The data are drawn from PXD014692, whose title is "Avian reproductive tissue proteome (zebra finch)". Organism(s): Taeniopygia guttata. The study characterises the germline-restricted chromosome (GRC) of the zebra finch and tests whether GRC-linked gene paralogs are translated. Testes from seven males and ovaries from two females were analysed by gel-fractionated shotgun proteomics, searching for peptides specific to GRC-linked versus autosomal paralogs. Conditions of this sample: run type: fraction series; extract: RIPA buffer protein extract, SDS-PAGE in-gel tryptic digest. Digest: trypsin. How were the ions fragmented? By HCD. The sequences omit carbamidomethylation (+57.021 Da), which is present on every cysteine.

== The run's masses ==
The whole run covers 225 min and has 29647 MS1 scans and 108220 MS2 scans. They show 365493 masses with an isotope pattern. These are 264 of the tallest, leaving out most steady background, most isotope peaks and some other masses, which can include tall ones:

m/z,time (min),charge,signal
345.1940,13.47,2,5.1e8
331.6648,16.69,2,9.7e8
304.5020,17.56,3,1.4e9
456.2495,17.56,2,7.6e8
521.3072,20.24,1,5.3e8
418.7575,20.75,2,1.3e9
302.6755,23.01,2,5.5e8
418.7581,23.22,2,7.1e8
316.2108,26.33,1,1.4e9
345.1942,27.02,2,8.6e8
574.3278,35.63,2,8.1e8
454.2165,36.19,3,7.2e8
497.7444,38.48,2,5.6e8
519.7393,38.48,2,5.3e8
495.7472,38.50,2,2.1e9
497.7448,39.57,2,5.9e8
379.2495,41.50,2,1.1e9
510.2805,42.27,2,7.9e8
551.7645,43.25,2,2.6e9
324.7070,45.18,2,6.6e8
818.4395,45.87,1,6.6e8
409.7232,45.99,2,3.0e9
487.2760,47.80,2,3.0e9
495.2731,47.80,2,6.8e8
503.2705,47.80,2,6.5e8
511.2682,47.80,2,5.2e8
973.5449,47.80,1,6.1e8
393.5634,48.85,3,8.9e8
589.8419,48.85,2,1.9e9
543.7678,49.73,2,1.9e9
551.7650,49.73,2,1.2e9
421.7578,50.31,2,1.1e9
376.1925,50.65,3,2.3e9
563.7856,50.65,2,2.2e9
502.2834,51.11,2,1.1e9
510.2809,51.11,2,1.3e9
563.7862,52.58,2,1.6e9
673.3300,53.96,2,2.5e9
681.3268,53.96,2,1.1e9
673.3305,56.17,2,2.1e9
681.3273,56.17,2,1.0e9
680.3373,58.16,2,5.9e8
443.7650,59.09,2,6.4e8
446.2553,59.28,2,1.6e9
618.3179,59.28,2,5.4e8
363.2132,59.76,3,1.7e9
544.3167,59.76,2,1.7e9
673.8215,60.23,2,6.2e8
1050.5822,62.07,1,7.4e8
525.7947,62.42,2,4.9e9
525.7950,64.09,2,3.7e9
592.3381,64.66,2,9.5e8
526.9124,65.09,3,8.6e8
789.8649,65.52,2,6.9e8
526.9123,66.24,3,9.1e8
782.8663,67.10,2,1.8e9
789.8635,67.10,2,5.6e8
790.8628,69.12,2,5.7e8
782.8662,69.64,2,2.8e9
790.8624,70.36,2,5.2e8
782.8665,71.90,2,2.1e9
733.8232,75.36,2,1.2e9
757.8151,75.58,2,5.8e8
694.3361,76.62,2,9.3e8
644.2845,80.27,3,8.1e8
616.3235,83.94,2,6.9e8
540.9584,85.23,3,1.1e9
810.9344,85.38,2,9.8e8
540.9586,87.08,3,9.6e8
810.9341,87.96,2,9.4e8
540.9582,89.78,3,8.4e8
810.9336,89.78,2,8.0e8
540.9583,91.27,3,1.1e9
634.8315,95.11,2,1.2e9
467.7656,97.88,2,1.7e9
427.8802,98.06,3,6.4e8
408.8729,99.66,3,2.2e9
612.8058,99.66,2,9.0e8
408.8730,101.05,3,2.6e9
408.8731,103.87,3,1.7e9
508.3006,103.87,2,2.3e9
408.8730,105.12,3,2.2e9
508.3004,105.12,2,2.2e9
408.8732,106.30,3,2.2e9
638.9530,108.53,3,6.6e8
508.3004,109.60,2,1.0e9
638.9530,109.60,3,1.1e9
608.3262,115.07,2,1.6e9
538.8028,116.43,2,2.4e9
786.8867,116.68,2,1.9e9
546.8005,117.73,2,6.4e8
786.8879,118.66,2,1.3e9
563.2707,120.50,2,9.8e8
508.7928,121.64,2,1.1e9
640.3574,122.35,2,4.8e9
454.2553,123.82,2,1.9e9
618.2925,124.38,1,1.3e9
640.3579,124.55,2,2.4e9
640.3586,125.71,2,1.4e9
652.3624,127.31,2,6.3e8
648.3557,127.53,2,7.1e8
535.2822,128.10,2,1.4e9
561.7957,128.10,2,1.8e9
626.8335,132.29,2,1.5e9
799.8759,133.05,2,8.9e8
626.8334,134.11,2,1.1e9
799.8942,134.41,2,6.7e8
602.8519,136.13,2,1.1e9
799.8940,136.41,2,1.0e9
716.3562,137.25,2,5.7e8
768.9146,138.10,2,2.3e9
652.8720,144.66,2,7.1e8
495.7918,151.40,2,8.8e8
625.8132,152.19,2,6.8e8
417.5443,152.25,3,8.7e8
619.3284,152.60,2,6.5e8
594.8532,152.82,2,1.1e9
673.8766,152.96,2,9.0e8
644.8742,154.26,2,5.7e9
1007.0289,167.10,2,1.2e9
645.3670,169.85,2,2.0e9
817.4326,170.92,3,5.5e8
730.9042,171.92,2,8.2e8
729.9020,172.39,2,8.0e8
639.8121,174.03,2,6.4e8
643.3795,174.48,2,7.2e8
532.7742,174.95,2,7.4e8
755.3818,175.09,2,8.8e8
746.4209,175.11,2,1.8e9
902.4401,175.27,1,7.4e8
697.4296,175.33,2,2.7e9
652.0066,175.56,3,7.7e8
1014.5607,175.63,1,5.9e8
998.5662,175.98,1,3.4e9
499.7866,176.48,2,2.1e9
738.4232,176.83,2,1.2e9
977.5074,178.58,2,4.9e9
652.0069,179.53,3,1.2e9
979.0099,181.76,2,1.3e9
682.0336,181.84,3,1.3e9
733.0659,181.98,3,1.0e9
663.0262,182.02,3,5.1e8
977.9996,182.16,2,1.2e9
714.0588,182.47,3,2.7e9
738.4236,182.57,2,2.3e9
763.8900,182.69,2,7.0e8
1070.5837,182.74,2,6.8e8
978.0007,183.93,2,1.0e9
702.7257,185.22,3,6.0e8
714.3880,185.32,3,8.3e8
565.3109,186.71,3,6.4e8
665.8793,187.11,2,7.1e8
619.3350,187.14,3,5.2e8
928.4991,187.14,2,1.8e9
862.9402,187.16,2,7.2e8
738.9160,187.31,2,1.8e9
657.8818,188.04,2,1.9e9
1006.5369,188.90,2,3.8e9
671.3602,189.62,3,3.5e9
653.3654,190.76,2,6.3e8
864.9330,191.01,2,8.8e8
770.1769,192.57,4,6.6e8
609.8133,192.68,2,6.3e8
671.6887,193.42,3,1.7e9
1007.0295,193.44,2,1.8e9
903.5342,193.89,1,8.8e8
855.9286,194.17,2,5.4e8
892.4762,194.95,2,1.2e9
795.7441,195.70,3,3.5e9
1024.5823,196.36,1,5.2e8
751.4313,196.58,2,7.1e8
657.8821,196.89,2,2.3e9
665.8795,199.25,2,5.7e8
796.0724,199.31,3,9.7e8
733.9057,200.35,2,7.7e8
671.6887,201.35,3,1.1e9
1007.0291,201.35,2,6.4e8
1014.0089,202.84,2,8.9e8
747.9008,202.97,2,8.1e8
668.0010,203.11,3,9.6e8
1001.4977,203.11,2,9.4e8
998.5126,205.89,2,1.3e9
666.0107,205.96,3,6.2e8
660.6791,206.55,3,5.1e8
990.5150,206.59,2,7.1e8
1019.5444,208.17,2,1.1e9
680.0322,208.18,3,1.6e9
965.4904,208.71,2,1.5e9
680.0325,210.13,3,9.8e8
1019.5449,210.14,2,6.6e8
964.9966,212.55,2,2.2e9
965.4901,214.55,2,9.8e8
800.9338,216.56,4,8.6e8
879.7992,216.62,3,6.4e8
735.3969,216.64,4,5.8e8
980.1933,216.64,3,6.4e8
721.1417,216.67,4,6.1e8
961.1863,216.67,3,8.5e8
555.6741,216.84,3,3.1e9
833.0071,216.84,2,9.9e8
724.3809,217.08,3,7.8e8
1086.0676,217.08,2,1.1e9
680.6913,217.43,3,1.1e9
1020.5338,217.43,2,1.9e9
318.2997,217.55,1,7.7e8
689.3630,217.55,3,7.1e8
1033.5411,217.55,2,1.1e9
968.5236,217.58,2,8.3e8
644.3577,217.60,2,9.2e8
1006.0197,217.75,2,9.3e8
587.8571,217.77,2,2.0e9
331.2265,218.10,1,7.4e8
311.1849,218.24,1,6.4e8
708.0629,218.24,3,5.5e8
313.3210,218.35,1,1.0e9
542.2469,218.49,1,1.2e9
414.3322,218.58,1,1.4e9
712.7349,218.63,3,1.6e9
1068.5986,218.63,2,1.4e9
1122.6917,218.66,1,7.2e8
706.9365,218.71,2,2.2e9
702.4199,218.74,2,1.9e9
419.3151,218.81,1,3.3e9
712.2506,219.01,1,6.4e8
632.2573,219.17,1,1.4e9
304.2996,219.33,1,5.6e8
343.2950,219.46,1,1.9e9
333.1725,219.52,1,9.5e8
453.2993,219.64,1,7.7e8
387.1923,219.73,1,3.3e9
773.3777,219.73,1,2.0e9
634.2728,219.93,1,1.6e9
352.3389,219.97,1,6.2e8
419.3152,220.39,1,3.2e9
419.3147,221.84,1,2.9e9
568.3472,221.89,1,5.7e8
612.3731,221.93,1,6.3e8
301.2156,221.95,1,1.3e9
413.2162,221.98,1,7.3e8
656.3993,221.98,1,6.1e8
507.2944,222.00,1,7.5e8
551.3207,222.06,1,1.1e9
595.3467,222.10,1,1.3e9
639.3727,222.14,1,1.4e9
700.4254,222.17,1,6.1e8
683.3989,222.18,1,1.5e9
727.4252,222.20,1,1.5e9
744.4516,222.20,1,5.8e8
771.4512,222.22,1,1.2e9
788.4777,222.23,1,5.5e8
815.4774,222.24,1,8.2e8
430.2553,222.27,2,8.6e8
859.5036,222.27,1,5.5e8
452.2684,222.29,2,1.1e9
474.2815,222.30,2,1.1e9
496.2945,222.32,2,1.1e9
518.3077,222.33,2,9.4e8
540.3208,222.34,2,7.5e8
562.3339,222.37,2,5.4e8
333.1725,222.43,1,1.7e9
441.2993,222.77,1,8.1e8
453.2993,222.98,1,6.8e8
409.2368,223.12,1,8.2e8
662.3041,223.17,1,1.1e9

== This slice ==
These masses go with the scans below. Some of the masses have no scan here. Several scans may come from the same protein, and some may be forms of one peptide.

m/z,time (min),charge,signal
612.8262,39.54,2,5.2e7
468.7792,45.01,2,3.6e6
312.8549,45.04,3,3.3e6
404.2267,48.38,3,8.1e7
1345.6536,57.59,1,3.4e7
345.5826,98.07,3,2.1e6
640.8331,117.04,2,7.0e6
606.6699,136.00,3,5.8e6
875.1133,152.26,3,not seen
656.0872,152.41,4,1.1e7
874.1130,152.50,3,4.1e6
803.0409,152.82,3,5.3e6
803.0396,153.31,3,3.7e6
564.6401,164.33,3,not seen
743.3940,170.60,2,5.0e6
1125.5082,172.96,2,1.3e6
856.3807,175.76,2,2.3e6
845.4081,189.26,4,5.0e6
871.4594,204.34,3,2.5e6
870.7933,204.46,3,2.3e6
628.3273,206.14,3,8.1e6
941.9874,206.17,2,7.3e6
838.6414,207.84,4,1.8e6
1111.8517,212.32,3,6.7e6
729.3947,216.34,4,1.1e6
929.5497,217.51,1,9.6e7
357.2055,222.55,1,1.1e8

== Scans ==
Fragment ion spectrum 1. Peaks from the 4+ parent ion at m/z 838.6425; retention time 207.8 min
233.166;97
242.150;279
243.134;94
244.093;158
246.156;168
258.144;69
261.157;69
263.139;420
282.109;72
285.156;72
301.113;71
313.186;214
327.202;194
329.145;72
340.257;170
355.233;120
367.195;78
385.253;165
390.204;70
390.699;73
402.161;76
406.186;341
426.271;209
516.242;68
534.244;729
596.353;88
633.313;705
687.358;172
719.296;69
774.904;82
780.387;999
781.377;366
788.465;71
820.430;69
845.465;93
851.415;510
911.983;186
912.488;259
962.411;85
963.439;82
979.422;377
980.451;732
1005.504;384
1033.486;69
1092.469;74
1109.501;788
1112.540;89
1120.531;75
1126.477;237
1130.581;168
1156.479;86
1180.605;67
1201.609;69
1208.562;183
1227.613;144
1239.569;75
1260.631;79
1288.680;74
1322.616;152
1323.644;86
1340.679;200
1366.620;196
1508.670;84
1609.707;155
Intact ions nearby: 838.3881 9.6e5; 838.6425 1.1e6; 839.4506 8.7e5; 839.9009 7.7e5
Matches:
1) FAQENELM[+15.9949]FLETSALTGENVEEAFVQCAR at M+2 [0.99]
Protein: Ras-related protein Rab-4 (RAB4A, H0ZIH0)
Ions assigned:
ion	m/z
y_2 +AR	246.156
y_3 +C	406.186
y_4 +Q	534.244
y_5 +V	633.313
y_6 +F	780.387
y_6^2	390.699
y_7 +A	851.415
y_8 +E	980.451
y_9 +E	1109.501
y_10 +V	1208.562
y_11 +N	1322.616
y_13 +GE	1508.670
y_14 +T	1609.707
y_20^2	1112.540
b_6	719.296
b_8 +LM[+15.9949]	979.422
b_9 +F	1126.477
b_10 +L	1239.569
y_8-NH3	963.439
y_9-NH3	1092.469
b_8-NH3	962.411
internal FL-CO	233.166
internal EL	243.134
internal EN	244.093
internal FL	261.157
internal GEN	301.113
internal AQE	329.145
internal FLE	390.204
internal TGEN	402.161

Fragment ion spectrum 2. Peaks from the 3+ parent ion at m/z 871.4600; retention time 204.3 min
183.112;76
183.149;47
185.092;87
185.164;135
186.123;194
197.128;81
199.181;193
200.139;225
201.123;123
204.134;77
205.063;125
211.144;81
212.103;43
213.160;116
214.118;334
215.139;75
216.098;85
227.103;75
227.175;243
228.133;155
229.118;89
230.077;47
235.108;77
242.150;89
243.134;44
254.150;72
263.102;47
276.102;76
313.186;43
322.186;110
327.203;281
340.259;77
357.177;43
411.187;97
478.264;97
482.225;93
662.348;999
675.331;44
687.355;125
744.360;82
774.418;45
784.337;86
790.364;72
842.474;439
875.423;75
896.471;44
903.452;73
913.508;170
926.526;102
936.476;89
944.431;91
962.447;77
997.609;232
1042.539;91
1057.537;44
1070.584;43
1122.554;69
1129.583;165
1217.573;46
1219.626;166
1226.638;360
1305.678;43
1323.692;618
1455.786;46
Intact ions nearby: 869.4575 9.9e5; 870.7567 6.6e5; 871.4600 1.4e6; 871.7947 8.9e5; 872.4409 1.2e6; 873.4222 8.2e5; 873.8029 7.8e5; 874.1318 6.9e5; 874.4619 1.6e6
Matches:
1) GLEDFLEASIVLPPSEAPSEQLLR at M+2 [0.90]
Protein: Anion exchange protein (SLC4A1, A0A674GI78)
Ions assigned:
ion	m/z
y_7	842.474
y_8 +A	913.508
y_10 +SE	1129.583
y_11 +P	1226.638
y_12 +P	1323.692
y_12^2	662.348
b_6	675.331
b_9 +EAS	962.447
y_12-H2O	1305.678
b_9-H2O	944.431
internal PPSE	411.187
internal PPSEA	482.225

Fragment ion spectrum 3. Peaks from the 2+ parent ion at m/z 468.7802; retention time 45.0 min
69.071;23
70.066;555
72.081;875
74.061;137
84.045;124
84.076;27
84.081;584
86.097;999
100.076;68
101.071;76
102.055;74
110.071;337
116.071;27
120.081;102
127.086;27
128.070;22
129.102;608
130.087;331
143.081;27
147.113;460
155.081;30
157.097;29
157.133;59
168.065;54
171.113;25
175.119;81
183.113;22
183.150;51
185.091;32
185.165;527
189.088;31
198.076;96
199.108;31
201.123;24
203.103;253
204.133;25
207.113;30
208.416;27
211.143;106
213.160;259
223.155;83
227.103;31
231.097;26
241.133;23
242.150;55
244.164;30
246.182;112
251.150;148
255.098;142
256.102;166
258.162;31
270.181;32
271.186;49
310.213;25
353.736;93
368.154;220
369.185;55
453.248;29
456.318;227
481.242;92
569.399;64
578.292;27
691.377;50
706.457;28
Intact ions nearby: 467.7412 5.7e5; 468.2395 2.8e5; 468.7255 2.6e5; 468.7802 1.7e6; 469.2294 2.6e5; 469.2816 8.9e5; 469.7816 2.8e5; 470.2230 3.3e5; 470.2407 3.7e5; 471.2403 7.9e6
Matches:
1) TEHIPLVK [0.99]
Protein: Adenosine 5'-monophosphoramidase HINT3 (HINT3, A0A674HAW1)
Ions assigned:
ion	m/z
y_1 +K	147.113
y_2 +V	246.182
y_4 +PL	456.318
y_5 +I	569.399
y_6 +H	706.457
y_6^2	353.736
b_2 +TE	231.097
b_3 +H	368.154
b_4 +I	481.242
b_5 +P	578.292
b_6 +L	691.377
y_1-H2O	129.102
y_1-NH3	130.087
a_1	74.061
a_2	203.103
a_4	453.248
internal IP-CO	183.150
internal LV-CO	185.165
internal IP	211.143
internal LV	213.160
internal HI-CO	223.155
internal HI	251.150
internal PLV	310.213
imm(P)	70.066
imm(V)	72.081
imm(E-H2O)	84.045
imm(K-NH3)	84.081
imm(L/I)	86.097
imm(E)	102.055
imm(H)	110.071

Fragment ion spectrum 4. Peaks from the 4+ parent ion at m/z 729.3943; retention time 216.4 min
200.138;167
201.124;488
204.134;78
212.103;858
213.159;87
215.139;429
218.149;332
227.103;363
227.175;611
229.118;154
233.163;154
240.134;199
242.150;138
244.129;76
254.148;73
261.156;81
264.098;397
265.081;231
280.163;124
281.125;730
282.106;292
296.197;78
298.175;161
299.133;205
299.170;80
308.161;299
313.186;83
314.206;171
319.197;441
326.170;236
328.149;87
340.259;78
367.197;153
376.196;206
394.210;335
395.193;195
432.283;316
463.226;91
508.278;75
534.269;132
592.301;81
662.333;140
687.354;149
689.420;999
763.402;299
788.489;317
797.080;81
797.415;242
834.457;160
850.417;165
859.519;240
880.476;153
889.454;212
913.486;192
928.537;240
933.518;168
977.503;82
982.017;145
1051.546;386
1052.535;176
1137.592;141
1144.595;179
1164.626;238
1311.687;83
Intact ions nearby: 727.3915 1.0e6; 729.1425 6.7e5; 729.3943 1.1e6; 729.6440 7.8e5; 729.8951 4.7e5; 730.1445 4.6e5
Matches:
1) SIPEEGLPQGEAVKLPGGSLGFSKAMANK at M+2 [0.50]
Protein: phenylalanine--tRNA ligase (A0A674HDZ3), if the peptide is right
Ions assigned:
ion	m/z
y_2 +NK	261.156
y_4 +MA	463.226
y_5 +A	534.269
b_2 +SI	201.124
b_3 +P	298.175
b_18^2	880.476
y_2-NH3	244.129
b_3-H2O	280.163

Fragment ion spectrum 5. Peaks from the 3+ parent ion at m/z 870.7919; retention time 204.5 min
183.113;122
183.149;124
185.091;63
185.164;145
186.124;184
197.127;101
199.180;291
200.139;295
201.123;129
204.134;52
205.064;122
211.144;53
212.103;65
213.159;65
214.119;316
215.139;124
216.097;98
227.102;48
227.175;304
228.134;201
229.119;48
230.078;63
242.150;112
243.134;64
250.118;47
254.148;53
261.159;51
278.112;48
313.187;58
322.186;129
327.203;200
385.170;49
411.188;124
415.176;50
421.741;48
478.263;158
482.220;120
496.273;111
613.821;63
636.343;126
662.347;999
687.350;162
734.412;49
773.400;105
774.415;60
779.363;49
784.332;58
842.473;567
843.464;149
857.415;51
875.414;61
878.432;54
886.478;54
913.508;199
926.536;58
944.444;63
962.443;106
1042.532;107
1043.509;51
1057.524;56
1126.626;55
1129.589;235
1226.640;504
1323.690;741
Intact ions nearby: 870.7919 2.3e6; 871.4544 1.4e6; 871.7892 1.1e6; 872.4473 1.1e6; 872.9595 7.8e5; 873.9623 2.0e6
Matches:
1) GLEDFLEASIVLPPSEAPSEQLLR [0.90]
Protein: Anion exchange protein (SLC4A1, A0A674GI78)
Ions assigned:
ion	m/z
y_7	842.473
y_7^2	421.741
y_8 +A	913.508
y_10 +SE	1129.589
y_11 +P	1226.640
y_11^2	613.821
y_12 +P	1323.690
y_12^2	662.347
b_4	415.176
b_8	875.414
b_9 +S	962.443
b_8-H2O	857.415
b_9-H2O	944.444
b_10-H2O	1057.524
internal SI-H2O	183.113
internal LP-CO	183.149
internal PS	185.091
internal IV-CO	185.164
internal LL-CO	199.180
internal SI	201.123
internal LP	211.144
internal IV	213.159
internal LE-CO	215.139
internal LL	227.175
internal QL	242.150
internal LE	243.134
internal FL	261.159
internal PSEA	385.170
internal PPSE	411.188
internal PPSEA	482.220

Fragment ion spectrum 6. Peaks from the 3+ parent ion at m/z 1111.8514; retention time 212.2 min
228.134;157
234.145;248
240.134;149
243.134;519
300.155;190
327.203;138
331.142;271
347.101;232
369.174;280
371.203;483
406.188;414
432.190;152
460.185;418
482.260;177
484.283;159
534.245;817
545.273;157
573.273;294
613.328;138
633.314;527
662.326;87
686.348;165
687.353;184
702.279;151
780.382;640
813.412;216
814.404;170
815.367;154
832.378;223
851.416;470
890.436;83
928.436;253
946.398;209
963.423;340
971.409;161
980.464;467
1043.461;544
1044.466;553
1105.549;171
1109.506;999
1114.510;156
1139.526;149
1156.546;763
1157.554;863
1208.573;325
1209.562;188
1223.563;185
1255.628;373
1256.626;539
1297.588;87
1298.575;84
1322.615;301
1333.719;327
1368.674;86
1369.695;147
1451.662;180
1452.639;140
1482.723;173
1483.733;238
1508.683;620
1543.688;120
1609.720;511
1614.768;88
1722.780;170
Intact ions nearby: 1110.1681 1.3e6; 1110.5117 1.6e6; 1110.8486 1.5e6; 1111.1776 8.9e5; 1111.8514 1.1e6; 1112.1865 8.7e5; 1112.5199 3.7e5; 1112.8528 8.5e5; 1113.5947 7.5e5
Matches:
1) FAQENELMFLETSALTGENVEEAFVQCAR [0.99]
Protein: Ras-related protein Rab-4 (RAB4A, H0ZIH0)
Ions assigned:
ion	m/z
y_3 +CAR	406.188
y_4 +Q	534.245
y_5 +V	633.314
y_6 +F	780.382
y_7 +A	851.416
y_8 +E	980.464
y_9 +E	1109.506
y_10 +V	1208.573
y_11 +N	1322.615
y_12 +E	1451.662
y_13 +G	1508.683
y_14 +T	1609.720
b_7	832.378
b_8 +M	963.423
b_10 +FL	1223.563
b_6-NH3	702.279
b_7-NH3	815.367
b_8-NH3	946.398
internal VQ	228.134
internal EL	243.134

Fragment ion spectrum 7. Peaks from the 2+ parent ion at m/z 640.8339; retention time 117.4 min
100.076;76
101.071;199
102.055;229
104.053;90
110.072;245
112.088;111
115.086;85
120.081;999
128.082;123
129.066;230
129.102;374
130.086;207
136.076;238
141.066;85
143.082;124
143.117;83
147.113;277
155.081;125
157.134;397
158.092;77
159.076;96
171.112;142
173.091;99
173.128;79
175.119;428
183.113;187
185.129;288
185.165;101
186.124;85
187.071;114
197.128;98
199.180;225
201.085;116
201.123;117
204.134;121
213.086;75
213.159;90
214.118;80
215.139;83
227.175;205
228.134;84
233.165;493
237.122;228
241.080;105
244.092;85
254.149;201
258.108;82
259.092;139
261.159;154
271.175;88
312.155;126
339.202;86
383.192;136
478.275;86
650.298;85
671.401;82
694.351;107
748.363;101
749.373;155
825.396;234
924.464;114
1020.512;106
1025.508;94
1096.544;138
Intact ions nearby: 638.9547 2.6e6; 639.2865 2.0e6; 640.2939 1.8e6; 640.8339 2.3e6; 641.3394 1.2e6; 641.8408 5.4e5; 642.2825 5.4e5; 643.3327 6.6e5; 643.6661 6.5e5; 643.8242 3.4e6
Matches:
1) AIATVMSEGVFR [0.90]
Protein: Anion exchange protein (SLC4A1, A0A674GI78)
Ions assigned:
ion	m/z
y_1 +R	175.119
y_4 +GVF	478.275
y_6 +SE	694.351
y_7 +M	825.396
y_8 +V	924.464
y_9 +T	1025.508
y_10 +A	1096.544
b_2 +AI	185.129
y_1-NH3	158.092
b_4-H2O	339.202
a_2	157.134
imm(E)	102.055
imm(M)	104.053
imm(R-NH3)	112.088
imm(F)	120.081

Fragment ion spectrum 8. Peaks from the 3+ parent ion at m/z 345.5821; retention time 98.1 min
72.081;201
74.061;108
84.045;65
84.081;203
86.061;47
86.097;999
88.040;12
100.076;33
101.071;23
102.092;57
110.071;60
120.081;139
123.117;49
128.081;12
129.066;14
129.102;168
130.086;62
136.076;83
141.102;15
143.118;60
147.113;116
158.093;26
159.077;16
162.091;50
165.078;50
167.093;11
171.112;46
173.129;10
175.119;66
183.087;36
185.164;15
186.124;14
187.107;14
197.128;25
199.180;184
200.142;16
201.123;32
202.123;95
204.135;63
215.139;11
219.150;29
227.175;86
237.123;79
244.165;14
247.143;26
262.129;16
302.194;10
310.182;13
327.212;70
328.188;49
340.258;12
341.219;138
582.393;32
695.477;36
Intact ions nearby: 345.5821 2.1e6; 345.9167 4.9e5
Matches:
1) ILLLLKPPK [0.99]
Protein: Anion exchange protein (SLC4A1, A0A674GI78)
Ions assigned:
ion	m/z
y_1 +K	147.113
y_1^2	74.061
y_2 +P	244.165
y_3 +P	341.219
y_3^2	171.112
y_5 +LK	582.393
y_6 +L	695.477
b_2 +IL	227.175
b_3 +L	340.258
y_1-H2O	129.102
y_1-NH3	130.086
a_2	199.180
imm(K-NH3)	84.081
imm(L/I)	86.097

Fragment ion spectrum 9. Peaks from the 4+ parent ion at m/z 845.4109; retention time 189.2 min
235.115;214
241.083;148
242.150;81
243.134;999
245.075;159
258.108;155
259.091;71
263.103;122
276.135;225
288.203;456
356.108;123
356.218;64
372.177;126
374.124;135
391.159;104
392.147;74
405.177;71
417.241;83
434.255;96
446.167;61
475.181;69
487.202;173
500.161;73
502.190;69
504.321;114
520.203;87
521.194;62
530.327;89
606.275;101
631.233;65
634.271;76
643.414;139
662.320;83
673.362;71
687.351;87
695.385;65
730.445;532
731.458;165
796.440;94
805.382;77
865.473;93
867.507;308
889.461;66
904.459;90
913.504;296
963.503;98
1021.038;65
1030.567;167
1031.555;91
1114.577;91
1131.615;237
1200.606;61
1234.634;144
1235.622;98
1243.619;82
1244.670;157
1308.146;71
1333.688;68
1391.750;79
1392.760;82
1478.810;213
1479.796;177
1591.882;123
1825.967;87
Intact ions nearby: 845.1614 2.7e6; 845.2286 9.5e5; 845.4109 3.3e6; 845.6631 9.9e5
Matches:
1) LEEDFQESGDWSQPHLSFLTYHSLLEIR at M+2 [0.98]
Protein: Anion exchange protein (SLC4A1, A0A674GI78)
Ions assigned:
ion	m/z
y_2 +IR	288.203
y_3 +E	417.241
y_4 +L	530.327
y_5 +L	643.414
y_6 +S	730.445
y_7 +H	867.507
y_7^2	434.255
y_8 +Y	1030.567
y_9 +T	1131.615
y_11 +FL	1391.750
y_12 +S	1478.810
y_13 +L	1591.882
y_13^2	796.440
y_15^2 +PH	913.504
y_17^2 +SQ	1021.038
y_21^2	1243.619
y_22^2 +E	1308.146
b_2 +LE	243.134
b_3 +E	372.177
b_4 +D	487.202
b_5 +F	634.271
y_9-NH3	1114.577
y_21-H2O^2	1234.634
a_5	606.275
internal EE-H2O	241.083
internal ED	245.075
internal QE	258.108
internal EE	259.091
internal DF	263.103
internal FQ	276.135
internal LLE	356.218
internal DFQ	391.159
internal EDF	392.147
internal FQE	405.177
internal SGDW	446.167
internal EDFQ	520.203
internal PHLSFL	695.385
y_11 isotope	1392.760

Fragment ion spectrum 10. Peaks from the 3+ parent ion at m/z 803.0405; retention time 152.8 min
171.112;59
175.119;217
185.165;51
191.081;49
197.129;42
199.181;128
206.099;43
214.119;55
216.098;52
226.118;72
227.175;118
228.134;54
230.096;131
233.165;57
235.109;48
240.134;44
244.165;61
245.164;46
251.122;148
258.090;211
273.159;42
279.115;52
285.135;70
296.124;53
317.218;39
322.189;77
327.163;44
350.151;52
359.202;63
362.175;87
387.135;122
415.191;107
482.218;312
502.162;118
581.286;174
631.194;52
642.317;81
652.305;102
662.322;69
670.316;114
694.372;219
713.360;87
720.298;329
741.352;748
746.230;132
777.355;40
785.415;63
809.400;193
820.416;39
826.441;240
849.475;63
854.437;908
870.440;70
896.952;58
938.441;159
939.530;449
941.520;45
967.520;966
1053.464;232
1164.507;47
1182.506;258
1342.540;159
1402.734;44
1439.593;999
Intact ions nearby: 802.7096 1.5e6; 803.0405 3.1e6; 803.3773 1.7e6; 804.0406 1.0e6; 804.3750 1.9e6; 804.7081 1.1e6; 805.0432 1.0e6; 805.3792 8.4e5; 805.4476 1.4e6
Matches:
1) REEPGTALLPCEDEDLVCFR at M+1 [0.99]
Protein: Adenosine 5'-monophosphoramidase HINT3 (HINT3, A0A674HAW1)
Ions assigned:
ion	m/z
y_1 +R	175.119
y_2 +F	322.189
y_3 +C	482.218
y_4 +V	581.286
y_5 +L	694.372
y_6 +D	809.400
y_7 +E	938.441
y_8 +D	1053.464
y_9 +E	1182.506
y_10 +C	1342.540
y_11 +P	1439.593
y_11^2	720.298
b_3 +REE	415.191
b_5^2 +PG	285.135
b_6 +T	670.316
b_7 +A	741.352
b_8 +L	854.437
b_9 +L	967.520
y_9-H2O	1164.507
b_6-H2O	652.305
b_7-H2O^2	362.175
a_6	642.317
a_7	713.360
a_8	826.441
a_9	939.530
internal LL-CO	199.181
internal LL	227.175
internal PC-CO	230.096
internal PC	258.090
internal PCE	387.135
internal PCED	502.162
internal PCEDED	746.230

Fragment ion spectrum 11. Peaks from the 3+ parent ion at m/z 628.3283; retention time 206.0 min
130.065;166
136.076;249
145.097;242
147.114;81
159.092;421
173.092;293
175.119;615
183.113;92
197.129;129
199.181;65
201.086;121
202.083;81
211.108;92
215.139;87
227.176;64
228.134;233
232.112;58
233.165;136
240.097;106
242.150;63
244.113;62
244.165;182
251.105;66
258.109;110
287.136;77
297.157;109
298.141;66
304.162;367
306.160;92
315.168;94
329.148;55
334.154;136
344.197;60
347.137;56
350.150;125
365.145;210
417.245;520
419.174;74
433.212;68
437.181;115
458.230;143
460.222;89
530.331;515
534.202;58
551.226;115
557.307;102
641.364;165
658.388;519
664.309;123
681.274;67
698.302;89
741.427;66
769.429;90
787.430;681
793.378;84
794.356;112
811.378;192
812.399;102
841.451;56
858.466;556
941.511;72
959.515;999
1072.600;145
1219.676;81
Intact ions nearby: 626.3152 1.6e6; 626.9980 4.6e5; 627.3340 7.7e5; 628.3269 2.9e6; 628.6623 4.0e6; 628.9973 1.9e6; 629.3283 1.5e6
Matches:
1) INSYWFITAEQLIER [0.99]
Protein: Adenosine 5'-monophosphoramidase HINT3 (HINT3, A0A674HAW1)
Ions assigned:
ion	m/z
y_1 +R	175.119
y_2 +E	304.162
y_3 +I	417.245
y_4 +L	530.331
y_5 +Q	658.388
y_6 +E	787.430
y_7 +A	858.466
y_8 +T	959.515
y_9 +I	1072.600
y_10 +F	1219.676
b_2 +IN	228.134
b_3 +S	315.168
b_5 +YW	664.309
b_6 +F	811.378
y_2-NH3	287.136
y_5-NH3	641.364
y_8-H2O	941.511
b_2-NH3	211.108
b_3-H2O	297.157
b_3-NH3	298.141
b_4-H2O	460.222
b_6-NH3	794.356
internal TA-CO	145.097
internal TA	173.092
internal IT-H2O	197.129
internal LI-CO	199.181
internal AE	201.086
internal NS	202.083
internal IT	215.139
internal LI	227.176
internal EQ-H2O	240.097
internal QL	242.150
internal SY	251.105
internal EQ	258.109
internal WF-CO	306.160
internal AEQ	329.148
internal WF	334.154
internal NSY-H2O	347.137
internal YW	350.150
internal NSY	365.145
internal SYW-H2O	419.174
internal SYW	437.181
internal NSYW	551.226
imm(Y)	136.076
imm(W)	159.092

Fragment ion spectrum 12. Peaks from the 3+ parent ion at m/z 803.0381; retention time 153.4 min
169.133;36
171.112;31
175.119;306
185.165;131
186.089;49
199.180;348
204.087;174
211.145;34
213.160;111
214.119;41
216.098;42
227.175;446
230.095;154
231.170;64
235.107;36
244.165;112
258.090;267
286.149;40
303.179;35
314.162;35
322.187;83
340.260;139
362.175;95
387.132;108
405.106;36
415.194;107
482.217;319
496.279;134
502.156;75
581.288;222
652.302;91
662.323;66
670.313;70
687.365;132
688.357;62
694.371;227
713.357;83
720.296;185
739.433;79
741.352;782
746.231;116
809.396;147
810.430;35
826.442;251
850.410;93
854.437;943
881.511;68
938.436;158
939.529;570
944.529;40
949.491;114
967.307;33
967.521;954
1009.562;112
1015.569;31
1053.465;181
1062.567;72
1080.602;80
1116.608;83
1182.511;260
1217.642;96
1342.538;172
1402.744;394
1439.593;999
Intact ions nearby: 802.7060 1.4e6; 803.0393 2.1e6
Matches:
1) REEPGTALLPCEDEDLVCFR at M+1 [0.99]
Protein: Adenosine 5'-monophosphoramidase HINT3 (HINT3, A0A674HAW1)
Ions assigned:
ion	m/z
y_1 +R	175.119
y_2 +F	322.187
y_3 +C	482.217
y_4 +V	581.288
y_5 +L	694.371
y_6 +D	809.396
y_7 +E	938.436
y_8 +D	1053.465
y_9 +E	1182.511
y_10 +C	1342.538
y_11 +P	1439.593
y_11^2	720.296
b_2 +RE	286.149
b_3 +E	415.194
b_6 +PGT	670.313
b_7 +A	741.352
b_8 +L	854.437
b_9 +L	967.521
b_6-H2O	652.302
b_7-H2O^2	362.175
a_7	713.357
a_8	826.442
a_9	939.529
internal LV-CO	185.165
internal LL-CO	199.180
internal LP	211.145
internal LV	213.160
internal LL	227.175
internal PC-CO	230.095
internal PC	258.090
internal PCE	387.132
internal CED	405.106
internal PCED	502.156
internal PCEDED	746.231

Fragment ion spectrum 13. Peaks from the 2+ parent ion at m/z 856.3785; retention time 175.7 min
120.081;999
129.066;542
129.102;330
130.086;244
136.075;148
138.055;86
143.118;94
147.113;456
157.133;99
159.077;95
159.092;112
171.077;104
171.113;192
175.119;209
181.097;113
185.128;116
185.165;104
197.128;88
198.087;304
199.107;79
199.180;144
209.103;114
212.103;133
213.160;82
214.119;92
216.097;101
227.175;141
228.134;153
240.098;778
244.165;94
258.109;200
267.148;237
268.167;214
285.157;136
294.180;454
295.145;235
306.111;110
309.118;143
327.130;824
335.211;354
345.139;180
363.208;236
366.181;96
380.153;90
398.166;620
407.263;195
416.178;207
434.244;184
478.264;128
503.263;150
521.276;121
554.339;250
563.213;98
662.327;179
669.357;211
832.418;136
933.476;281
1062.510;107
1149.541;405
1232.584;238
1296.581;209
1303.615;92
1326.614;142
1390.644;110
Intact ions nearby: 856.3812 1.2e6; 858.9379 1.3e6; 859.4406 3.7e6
Matches:
1) [+42.0106]-SQSAM[+15.9949]SETYDFLFK [0.99]
Protein: Ras-related protein Rab-4 (RAB4A, H0ZIH0)
Ions assigned:
ion	m/z
y_1 +K	147.113
y_2 +F	294.180
y_3 +L	407.263
y_4 +F	554.339
y_5 +D	669.357
y_6 +Y	832.418
y_7 +T	933.476
y_8 +E	1062.510
y_9 +S	1149.541
y_10 +M[+15.9949]	1296.581
b_2 +[+42.0106]-SQ	258.109
b_3 +S	345.139
b_4 +A	416.178
b_5 +M[+15.9949]	563.213
y_1-H2O	129.102
y_1-NH3	130.086
y_10-CH4SO	1232.584
y_11-CH4SO	1303.615
y_12-CH4SO	1390.644
b_2-H2O	240.098
b_3-H2O	327.130
b_4-H2O	398.166
internal SA	159.077
internal QS-H2O	198.087
internal QS	216.097
internal SAM[+15.9949]	306.111
imm(F)	120.081
imm(Y)	136.075

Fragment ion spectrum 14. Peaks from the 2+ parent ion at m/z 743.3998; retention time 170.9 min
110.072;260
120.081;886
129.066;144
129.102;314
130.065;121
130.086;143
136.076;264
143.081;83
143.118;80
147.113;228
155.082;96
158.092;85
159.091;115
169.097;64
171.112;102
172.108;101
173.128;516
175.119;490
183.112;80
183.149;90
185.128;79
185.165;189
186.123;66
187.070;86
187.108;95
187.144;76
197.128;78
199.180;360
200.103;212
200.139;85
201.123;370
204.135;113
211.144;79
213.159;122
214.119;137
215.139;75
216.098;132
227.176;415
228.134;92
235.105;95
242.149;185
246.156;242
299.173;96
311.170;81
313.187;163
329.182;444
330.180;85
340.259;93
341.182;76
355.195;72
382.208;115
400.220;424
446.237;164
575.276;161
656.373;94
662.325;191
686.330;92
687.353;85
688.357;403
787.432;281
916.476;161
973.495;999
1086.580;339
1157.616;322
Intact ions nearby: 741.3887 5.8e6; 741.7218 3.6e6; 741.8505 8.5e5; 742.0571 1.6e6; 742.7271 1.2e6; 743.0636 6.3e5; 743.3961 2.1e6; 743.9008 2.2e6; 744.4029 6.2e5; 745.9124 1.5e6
Matches:
1) SLQALGEVIEAEAR [0.99]
Protein: phenylalanine--tRNA ligase (A0A674HDZ3)
Ions assigned:
ion	m/z
y_1 +R	175.119
y_2 +A	246.156
y_4 +AE	446.237
y_5 +E	575.276
y_6 +I	688.357
y_7 +V	787.432
y_8 +E	916.476
y_9 +G	973.495
y_10 +L	1086.580
y_11 +A	1157.616
b_2 +SL	201.123
b_3 +Q	329.182
b_4 +A	400.220
y_1-NH3	158.092
b_2-H2O	183.112
b_3-H2O	311.170
b_4-H2O	382.208
a_2	173.128
internal LG-CO	143.118
internal LG	171.112
internal QA-CO	172.108
internal AL	185.128
internal VI-CO	185.165
internal GE	187.070
internal QA	200.103
internal VI	213.159
internal LQ	242.149
internal LQA	313.187

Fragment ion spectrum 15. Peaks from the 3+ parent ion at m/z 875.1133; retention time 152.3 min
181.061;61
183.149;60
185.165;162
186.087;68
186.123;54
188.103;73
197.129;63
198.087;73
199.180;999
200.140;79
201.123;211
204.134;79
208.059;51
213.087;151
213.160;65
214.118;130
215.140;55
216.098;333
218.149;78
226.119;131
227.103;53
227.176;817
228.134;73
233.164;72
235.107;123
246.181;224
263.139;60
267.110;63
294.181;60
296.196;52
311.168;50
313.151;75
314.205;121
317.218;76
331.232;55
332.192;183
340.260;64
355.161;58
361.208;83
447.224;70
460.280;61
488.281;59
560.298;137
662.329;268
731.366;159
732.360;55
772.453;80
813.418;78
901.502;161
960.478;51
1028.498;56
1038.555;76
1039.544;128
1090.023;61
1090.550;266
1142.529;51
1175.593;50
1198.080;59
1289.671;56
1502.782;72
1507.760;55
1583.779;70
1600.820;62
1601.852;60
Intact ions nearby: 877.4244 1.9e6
Matches:
1) LLSQPDTHEGYVELHELVLDNAK at M+3 [0.65]
2) LLSQ[+0.9840]PDTHEGYVELHELVLDNAK at M+2 [0.25]
Protein: Anion exchange protein (SLC4A1, A0A674GI78)
Ions assigned for the leading candidate:
ion	m/z
y_2 +AK	218.149
y_3 +N	332.192
y_4 +D	447.224
y_5 +L	560.298
y_7 +LV	772.453
y_8 +E	901.502
y_9 +H	1038.555
y_19^2	1090.023
b_2 +LL	227.176
b_3 +S	314.205
y_2-H2O	200.140
y_2-NH3	201.123
b_3-H2O	296.196
a_2	199.180
internal SQP	313.151

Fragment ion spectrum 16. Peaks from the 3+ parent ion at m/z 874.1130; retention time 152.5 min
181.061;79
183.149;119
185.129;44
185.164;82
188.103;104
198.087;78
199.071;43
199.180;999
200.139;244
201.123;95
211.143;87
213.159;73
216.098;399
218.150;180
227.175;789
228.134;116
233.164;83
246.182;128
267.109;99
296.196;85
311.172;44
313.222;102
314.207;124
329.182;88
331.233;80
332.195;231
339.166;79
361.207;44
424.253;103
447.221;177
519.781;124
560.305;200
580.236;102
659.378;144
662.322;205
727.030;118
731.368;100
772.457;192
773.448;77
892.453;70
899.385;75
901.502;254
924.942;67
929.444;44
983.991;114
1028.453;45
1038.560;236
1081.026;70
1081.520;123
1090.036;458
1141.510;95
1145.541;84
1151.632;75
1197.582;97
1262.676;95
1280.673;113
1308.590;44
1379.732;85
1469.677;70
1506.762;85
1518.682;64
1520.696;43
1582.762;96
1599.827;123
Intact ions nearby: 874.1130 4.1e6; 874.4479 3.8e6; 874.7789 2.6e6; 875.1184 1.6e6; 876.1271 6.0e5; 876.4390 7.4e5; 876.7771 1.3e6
Matches:
1) LLSQPDTHEGYVELHELVLDNAK [0.99]
Protein: Anion exchange protein (SLC4A1, A0A674GI78)
Ions assigned:
ion	m/z
y_2 +AK	218.150
y_3 +N	332.195
y_4 +D	447.221
y_5 +L	560.305
y_6 +V	659.378
y_7 +L	772.457
y_8 +E	901.502
y_9 +H	1038.560
y_9^2	519.781
y_10 +L	1151.632
y_11 +E	1280.673
y_12 +V	1379.732
y_14 +GY	1599.827
y_17^2 +THE	983.991
y_19^2 +PD	1090.036
y_21^2 +SQ	1197.582
b_2 +LL	227.175
b_3 +S	314.207
b_8	892.453
b_13	1469.677
b_14 +L	1582.762
b_16^2 +HE	924.942
y_2-H2O	200.139
y_2-NH3	201.123
y_11-H2O	1262.676
y_19-H2O^2	1081.026
y_19-NH3^2	1081.520
y_20-NH3^2	1145.541
b_3-H2O	296.196
b_4-H2O	424.253
b_12-NH3^2	662.322
a_2	199.180
internal LV-CO	185.164
internal SQ-CO	188.103
internal SQ-H2O	198.087
internal LV	213.159
internal SQ	216.098
internal HE	267.109
internal LSQ-H2O	311.172
internal LSQ	329.182
internal PDTHE	580.236

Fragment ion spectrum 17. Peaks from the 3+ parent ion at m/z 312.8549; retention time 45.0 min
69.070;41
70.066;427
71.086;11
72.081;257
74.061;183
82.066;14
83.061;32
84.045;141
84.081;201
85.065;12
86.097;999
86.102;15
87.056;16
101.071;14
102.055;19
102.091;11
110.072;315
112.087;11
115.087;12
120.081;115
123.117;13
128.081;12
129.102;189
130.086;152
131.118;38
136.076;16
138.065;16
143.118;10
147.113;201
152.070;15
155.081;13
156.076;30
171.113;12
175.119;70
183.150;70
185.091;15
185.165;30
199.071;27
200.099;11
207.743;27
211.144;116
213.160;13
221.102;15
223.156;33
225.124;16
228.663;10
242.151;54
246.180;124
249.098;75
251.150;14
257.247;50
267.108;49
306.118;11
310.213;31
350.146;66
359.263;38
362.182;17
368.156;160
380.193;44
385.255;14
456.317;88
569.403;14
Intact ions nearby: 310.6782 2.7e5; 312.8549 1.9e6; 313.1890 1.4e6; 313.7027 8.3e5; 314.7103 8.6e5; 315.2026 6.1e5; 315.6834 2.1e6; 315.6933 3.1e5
Same neutral mass as scan 3, in a different charge state and at about the same time. The peaks in common include that scan's b_3, y_1, y_2, y_4 and y_5.
Matches:
1) TEHIPLVK [0.99]
Protein: Adenosine 5'-monophosphoramidase HINT3 (HINT3, A0A674HAW1)
Ions assigned:
ion	m/z
y_1 +K	147.113
y_1^2	74.061
y_2 +V	246.180
y_3 +L	359.263
y_4 +P	456.317
y_4^2	228.663
y_5 +I	569.403
b_3 +TEH	368.156
y_1-H2O	129.102
y_1-NH3	130.086
b_3-H2O	350.146
internal IP-CO	183.150
internal LV-CO	185.165
internal IP	211.144
internal LV	213.160
internal HI-CO	223.156
internal EH-H2O	249.098
internal HI	251.150
internal EH	267.108
internal PLV	310.213
internal EHI-H2O	362.182
internal EHI	380.193
imm(P)	70.066
imm(V)	72.081
imm(E-H2O)	84.045
imm(K-NH3)	84.081
imm(L/I)	86.097
imm(E)	102.055
imm(H)	110.072

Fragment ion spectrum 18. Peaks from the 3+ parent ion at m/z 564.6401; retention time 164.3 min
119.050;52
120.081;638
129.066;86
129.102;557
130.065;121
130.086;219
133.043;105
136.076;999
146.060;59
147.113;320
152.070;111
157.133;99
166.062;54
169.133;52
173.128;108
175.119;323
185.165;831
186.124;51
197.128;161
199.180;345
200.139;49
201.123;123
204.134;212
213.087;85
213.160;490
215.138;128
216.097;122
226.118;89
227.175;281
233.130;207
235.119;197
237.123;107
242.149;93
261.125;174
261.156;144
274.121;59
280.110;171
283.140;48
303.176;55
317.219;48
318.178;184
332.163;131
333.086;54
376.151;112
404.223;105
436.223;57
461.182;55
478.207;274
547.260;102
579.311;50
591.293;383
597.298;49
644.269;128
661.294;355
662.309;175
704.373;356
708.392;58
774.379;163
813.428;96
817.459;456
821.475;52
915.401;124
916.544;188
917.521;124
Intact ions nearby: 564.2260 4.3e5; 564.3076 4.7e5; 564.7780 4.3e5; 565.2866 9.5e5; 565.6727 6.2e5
Matches:
1) M[+15.9949]LASQNIVIILCGNK at M+2 [0.99]
Protein: Ras-related protein Rab-4 (RAB4A, H0ZIH0)
Ions assigned:
ion	m/z
y_1 +K	147.113
y_2 +N	261.156
y_3 +G	318.178
y_4 +C	478.207
y_5 +L	591.293
y_6 +I	704.373
y_7 +I	817.459
b_2 +M[+15.9949]L	261.125
b_3 +A	332.163
b_5 +SQ	547.260
b_6 +N	661.294
b_7 +I	774.379
y_1-H2O	129.102
y_1-NH3	130.086
y_4-NH3	461.182
b_2-CH4SO	197.128
b_6-CH4SO	597.298
b_6-NH3	644.269
a_2	233.130
imm(C(cam))	133.043

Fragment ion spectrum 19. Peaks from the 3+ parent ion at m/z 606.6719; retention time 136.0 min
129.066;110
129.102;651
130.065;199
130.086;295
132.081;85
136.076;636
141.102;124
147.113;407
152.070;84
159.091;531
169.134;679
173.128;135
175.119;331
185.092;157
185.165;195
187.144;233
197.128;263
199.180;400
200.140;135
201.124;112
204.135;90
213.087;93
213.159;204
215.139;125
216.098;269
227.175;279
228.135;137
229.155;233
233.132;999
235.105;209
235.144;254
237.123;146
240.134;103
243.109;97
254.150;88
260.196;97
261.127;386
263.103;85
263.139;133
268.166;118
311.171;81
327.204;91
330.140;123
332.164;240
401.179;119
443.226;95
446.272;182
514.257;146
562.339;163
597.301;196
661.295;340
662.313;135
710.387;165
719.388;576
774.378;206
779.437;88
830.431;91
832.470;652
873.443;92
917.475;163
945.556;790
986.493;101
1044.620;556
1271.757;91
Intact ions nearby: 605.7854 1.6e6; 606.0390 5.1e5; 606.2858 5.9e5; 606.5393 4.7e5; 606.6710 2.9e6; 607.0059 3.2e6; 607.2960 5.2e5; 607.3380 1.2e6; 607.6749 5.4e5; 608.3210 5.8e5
Matches:
1) M[+15.9949]LASQNIVIILCGNKK [0.99]
Protein: Ras-related protein Rab-4 (RAB4A, H0ZIH0)
Ions assigned:
ion	m/z
y_1 +K	147.113
y_4 +GNK	446.272
y_6 +LC	719.388
y_7 +I	832.470
y_8 +I	945.556
y_9 +V	1044.620
y_11 +NI	1271.757
y_14^2 +ASQ	779.437
b_2 +M[+15.9949]L	261.127
b_3 +A	332.164
b_6 +SQN	661.295
b_7 +I	774.378
b_8 +V	873.443
y_1-H2O	129.102
y_1-NH3	130.086
b_2-CH4SO	197.128
b_3-CH4SO	268.166
b_4-H2O	401.179
b_6-CH4SO	597.301
b_7-CH4SO	710.387
a_2	233.132
internal NIV	327.204
internal SQN	330.140
internal SQNI	443.226

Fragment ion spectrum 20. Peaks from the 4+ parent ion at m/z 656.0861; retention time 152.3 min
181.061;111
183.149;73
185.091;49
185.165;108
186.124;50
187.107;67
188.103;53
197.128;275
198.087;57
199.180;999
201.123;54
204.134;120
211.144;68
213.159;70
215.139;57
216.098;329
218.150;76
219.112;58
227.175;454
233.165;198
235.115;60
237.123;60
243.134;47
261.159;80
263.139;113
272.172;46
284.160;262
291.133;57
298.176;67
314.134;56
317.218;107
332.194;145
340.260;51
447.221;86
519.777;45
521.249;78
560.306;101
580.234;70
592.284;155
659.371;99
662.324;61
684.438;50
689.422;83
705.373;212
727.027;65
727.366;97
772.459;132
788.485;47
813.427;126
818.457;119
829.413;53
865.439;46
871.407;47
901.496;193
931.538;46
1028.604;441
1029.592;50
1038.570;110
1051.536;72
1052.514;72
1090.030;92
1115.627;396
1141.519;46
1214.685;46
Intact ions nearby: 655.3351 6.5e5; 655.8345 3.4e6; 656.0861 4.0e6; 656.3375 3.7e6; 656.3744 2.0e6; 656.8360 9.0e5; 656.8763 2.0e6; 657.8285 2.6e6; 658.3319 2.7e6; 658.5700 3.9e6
Matches:
1) LLSQPDTHEGYVELHELVLDNAK at M+1 [0.85]
Protein: Anion exchange protein (SLC4A1, A0A674GI78)
Ions assigned:
ion	m/z
y_2 +AK	218.150
y_3 +N	332.194
y_4 +D	447.221
y_5 +L	560.306
y_6 +V	659.371
y_7 +L	772.459
y_8 +E	901.496
y_9 +H	1038.570
y_9^2	519.777
y_19^2	1090.030
y_19^3	727.027
b_2 +LL	227.175
y_2-NH3	201.123
b_12-NH3^2	662.324
a_2	199.180
internal PDT	314.134
internal PDTHE	580.234
y_19^3 isotope	727.366

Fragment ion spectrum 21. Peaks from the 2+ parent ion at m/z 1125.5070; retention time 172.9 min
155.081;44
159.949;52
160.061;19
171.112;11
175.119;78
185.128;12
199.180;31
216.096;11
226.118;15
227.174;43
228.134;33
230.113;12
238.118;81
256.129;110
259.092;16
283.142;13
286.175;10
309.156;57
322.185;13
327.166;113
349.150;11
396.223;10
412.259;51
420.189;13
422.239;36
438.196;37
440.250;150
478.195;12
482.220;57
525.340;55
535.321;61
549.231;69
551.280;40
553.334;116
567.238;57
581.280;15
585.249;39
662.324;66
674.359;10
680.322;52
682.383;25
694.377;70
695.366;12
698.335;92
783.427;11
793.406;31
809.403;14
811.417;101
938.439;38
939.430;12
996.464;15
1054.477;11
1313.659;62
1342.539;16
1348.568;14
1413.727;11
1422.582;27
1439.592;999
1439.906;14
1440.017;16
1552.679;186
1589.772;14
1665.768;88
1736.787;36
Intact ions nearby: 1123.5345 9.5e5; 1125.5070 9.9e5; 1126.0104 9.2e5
Matches:
1) EEPGTALLPCEDEDLVCFR [0.99]
Protein: Adenosine 5'-monophosphoramidase HINT3 (HINT3, A0A674HAW1)
Ions assigned:
ion	m/z
y_1 +R	175.119
y_2 +F	322.185
y_3 +C	482.220
y_4 +V	581.280
y_5 +L	694.377
y_6 +D	809.403
y_7 +E	938.439
y_10 +CED	1342.539
y_11 +P	1439.592
y_12 +L	1552.679
y_13 +L	1665.768
y_14 +A	1736.787
y_17^2 +PGT	996.464
b_2 +EE	259.092
b_6	585.249
b_7 +L	698.335
b_8 +L	811.417
y_11-NH3	1422.582
y_16-NH3^2	939.430
b_6-H2O	567.238
b_7-H2O	680.322
b_8-H2O	793.406
a_8	783.427
internal PG	155.081
internal AL	185.128
internal LL-CO	199.180
internal LL	227.174
internal GTA	230.113
internal PGT-H2O	238.118
internal PGT	256.129
internal TAL	286.175
internal PGTA	327.166
internal PGTAL	440.250
internal PGTALL	553.334

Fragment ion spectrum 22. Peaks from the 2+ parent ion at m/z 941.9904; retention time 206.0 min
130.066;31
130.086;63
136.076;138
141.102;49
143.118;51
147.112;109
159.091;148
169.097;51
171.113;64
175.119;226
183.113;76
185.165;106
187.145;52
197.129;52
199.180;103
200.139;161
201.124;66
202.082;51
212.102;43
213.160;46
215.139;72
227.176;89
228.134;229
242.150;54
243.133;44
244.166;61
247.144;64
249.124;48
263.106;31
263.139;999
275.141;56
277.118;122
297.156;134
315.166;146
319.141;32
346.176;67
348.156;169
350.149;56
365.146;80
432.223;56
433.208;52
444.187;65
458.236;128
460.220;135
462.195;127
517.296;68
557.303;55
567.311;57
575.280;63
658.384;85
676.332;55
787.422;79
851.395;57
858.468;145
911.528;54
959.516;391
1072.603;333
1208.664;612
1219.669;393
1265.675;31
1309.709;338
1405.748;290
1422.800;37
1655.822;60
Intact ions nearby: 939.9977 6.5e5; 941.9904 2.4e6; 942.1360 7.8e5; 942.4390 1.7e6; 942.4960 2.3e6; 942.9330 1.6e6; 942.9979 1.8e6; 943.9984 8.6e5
Same neutral mass as scan 11, at another charge and at about the same time. Recurring here: that scan's b_2, b_3, y_1, y_5, y_7, y_8, y_9 and y_10.
Matches:
1) INSYWFITAEQLIER [0.99]
Protein: Adenosine 5'-monophosphoramidase HINT3 (HINT3, A0A674HAW1)
Ions assigned:
ion	m/z
y_1 +R	175.119
y_5	658.384
y_7 +AE	858.468
y_8 +T	959.516
y_9 +I	1072.603
y_10 +F	1219.669
y_11 +W	1405.748
b_2 +IN	228.134
b_3 +S	315.166
b_3-H2O	297.156
b_4-H2O	460.220
a_2	200.139
internal NSY	365.146
imm(Y)	136.076
imm(W)	159.091

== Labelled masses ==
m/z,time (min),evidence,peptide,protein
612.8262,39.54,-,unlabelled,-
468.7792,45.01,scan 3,TEHIPLVK,HINT3
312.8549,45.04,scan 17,TEHIPLVK,HINT3
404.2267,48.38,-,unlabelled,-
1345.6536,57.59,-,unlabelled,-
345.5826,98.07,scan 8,ILLLLKPPK,SLC4A1
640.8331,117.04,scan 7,AIATVMSEGVFR,SLC4A1
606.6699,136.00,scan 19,M[+15.9949]LASQNIVIILCGNKK,RAB4A
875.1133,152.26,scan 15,LLSQPDTHEGYVELHELVLDNAK at M+3 (uncertain),SLC4A1
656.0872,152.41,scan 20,LLSQPDTHEGYVELHELVLDNAK at M+1,SLC4A1
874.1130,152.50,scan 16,LLSQPDTHEGYVELHELVLDNAK,SLC4A1
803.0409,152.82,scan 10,REEPGTALLPCEDEDLVCFR at M+1,HINT3
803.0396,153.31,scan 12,REEPGTALLPCEDEDLVCFR at M+1,HINT3
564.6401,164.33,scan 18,M[+15.9949]LASQNIVIILCGNK at M+2,RAB4A
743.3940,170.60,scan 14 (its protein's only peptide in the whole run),SLQALGEVIEAEAR,phenylalanine--tRNA ligase (A0A674HDZ3) (rests on one peptide)
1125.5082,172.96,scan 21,EEPGTALLPCEDEDLVCFR,HINT3
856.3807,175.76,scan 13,[+42.0106]-SQSAM[+15.9949]SETYDFLFK,RAB4A
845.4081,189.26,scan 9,LEEDFQESGDWSQPHLSFLTYHSLLEIR at M+2,SLC4A1
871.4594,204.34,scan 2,GLEDFLEASIVLPPSEAPSEQLLR at M+2,SLC4A1
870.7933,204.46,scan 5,GLEDFLEASIVLPPSEAPSEQLLR,SLC4A1
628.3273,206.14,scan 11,INSYWFITAEQLIER,HINT3
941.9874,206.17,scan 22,INSYWFITAEQLIER,HINT3
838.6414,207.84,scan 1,FAQENELM[+15.9949]FLETSALTGENVEEAFVQCAR at M+2,RAB4A
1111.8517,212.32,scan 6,FAQENELMFLETSALTGENVEEAFVQCAR,RAB4A
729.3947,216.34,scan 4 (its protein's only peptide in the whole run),SIPEEGLPQGEAVKLPGGSLGFSKAMANK at M+2 (uncertain),"phenylalanine--tRNA ligase (A0A674HDZ3), if the peptide is right (rests on one peptide)"
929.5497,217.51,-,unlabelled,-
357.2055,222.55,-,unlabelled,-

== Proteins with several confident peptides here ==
- Scans 1, 6, 13, 18 and 19: 4 peptides of Ras-related protein Rab-4 (RAB4A, H0ZIH0). These scans cover residues 2-15, 113-128 and 144-172 of its 218 residues.
- Scans 2, 5, 7, 8, 9, 15, 16 and 20: 5 peptides of Anion exchange protein (SLC4A1, A0A674GI78). These scans cover residues 102-124, 137-164, 339-350, 365-388 and 866-874 of its 968 residues.
- Scans 3, 10, 11, 12, 17, 21 and 22: 4 peptides of Adenosine 5'-monophosphoramidase HINT3 (HINT3, A0A674HAW1). These scans cover residues 99-118, 144-151 and 208-222 of its 230 residues.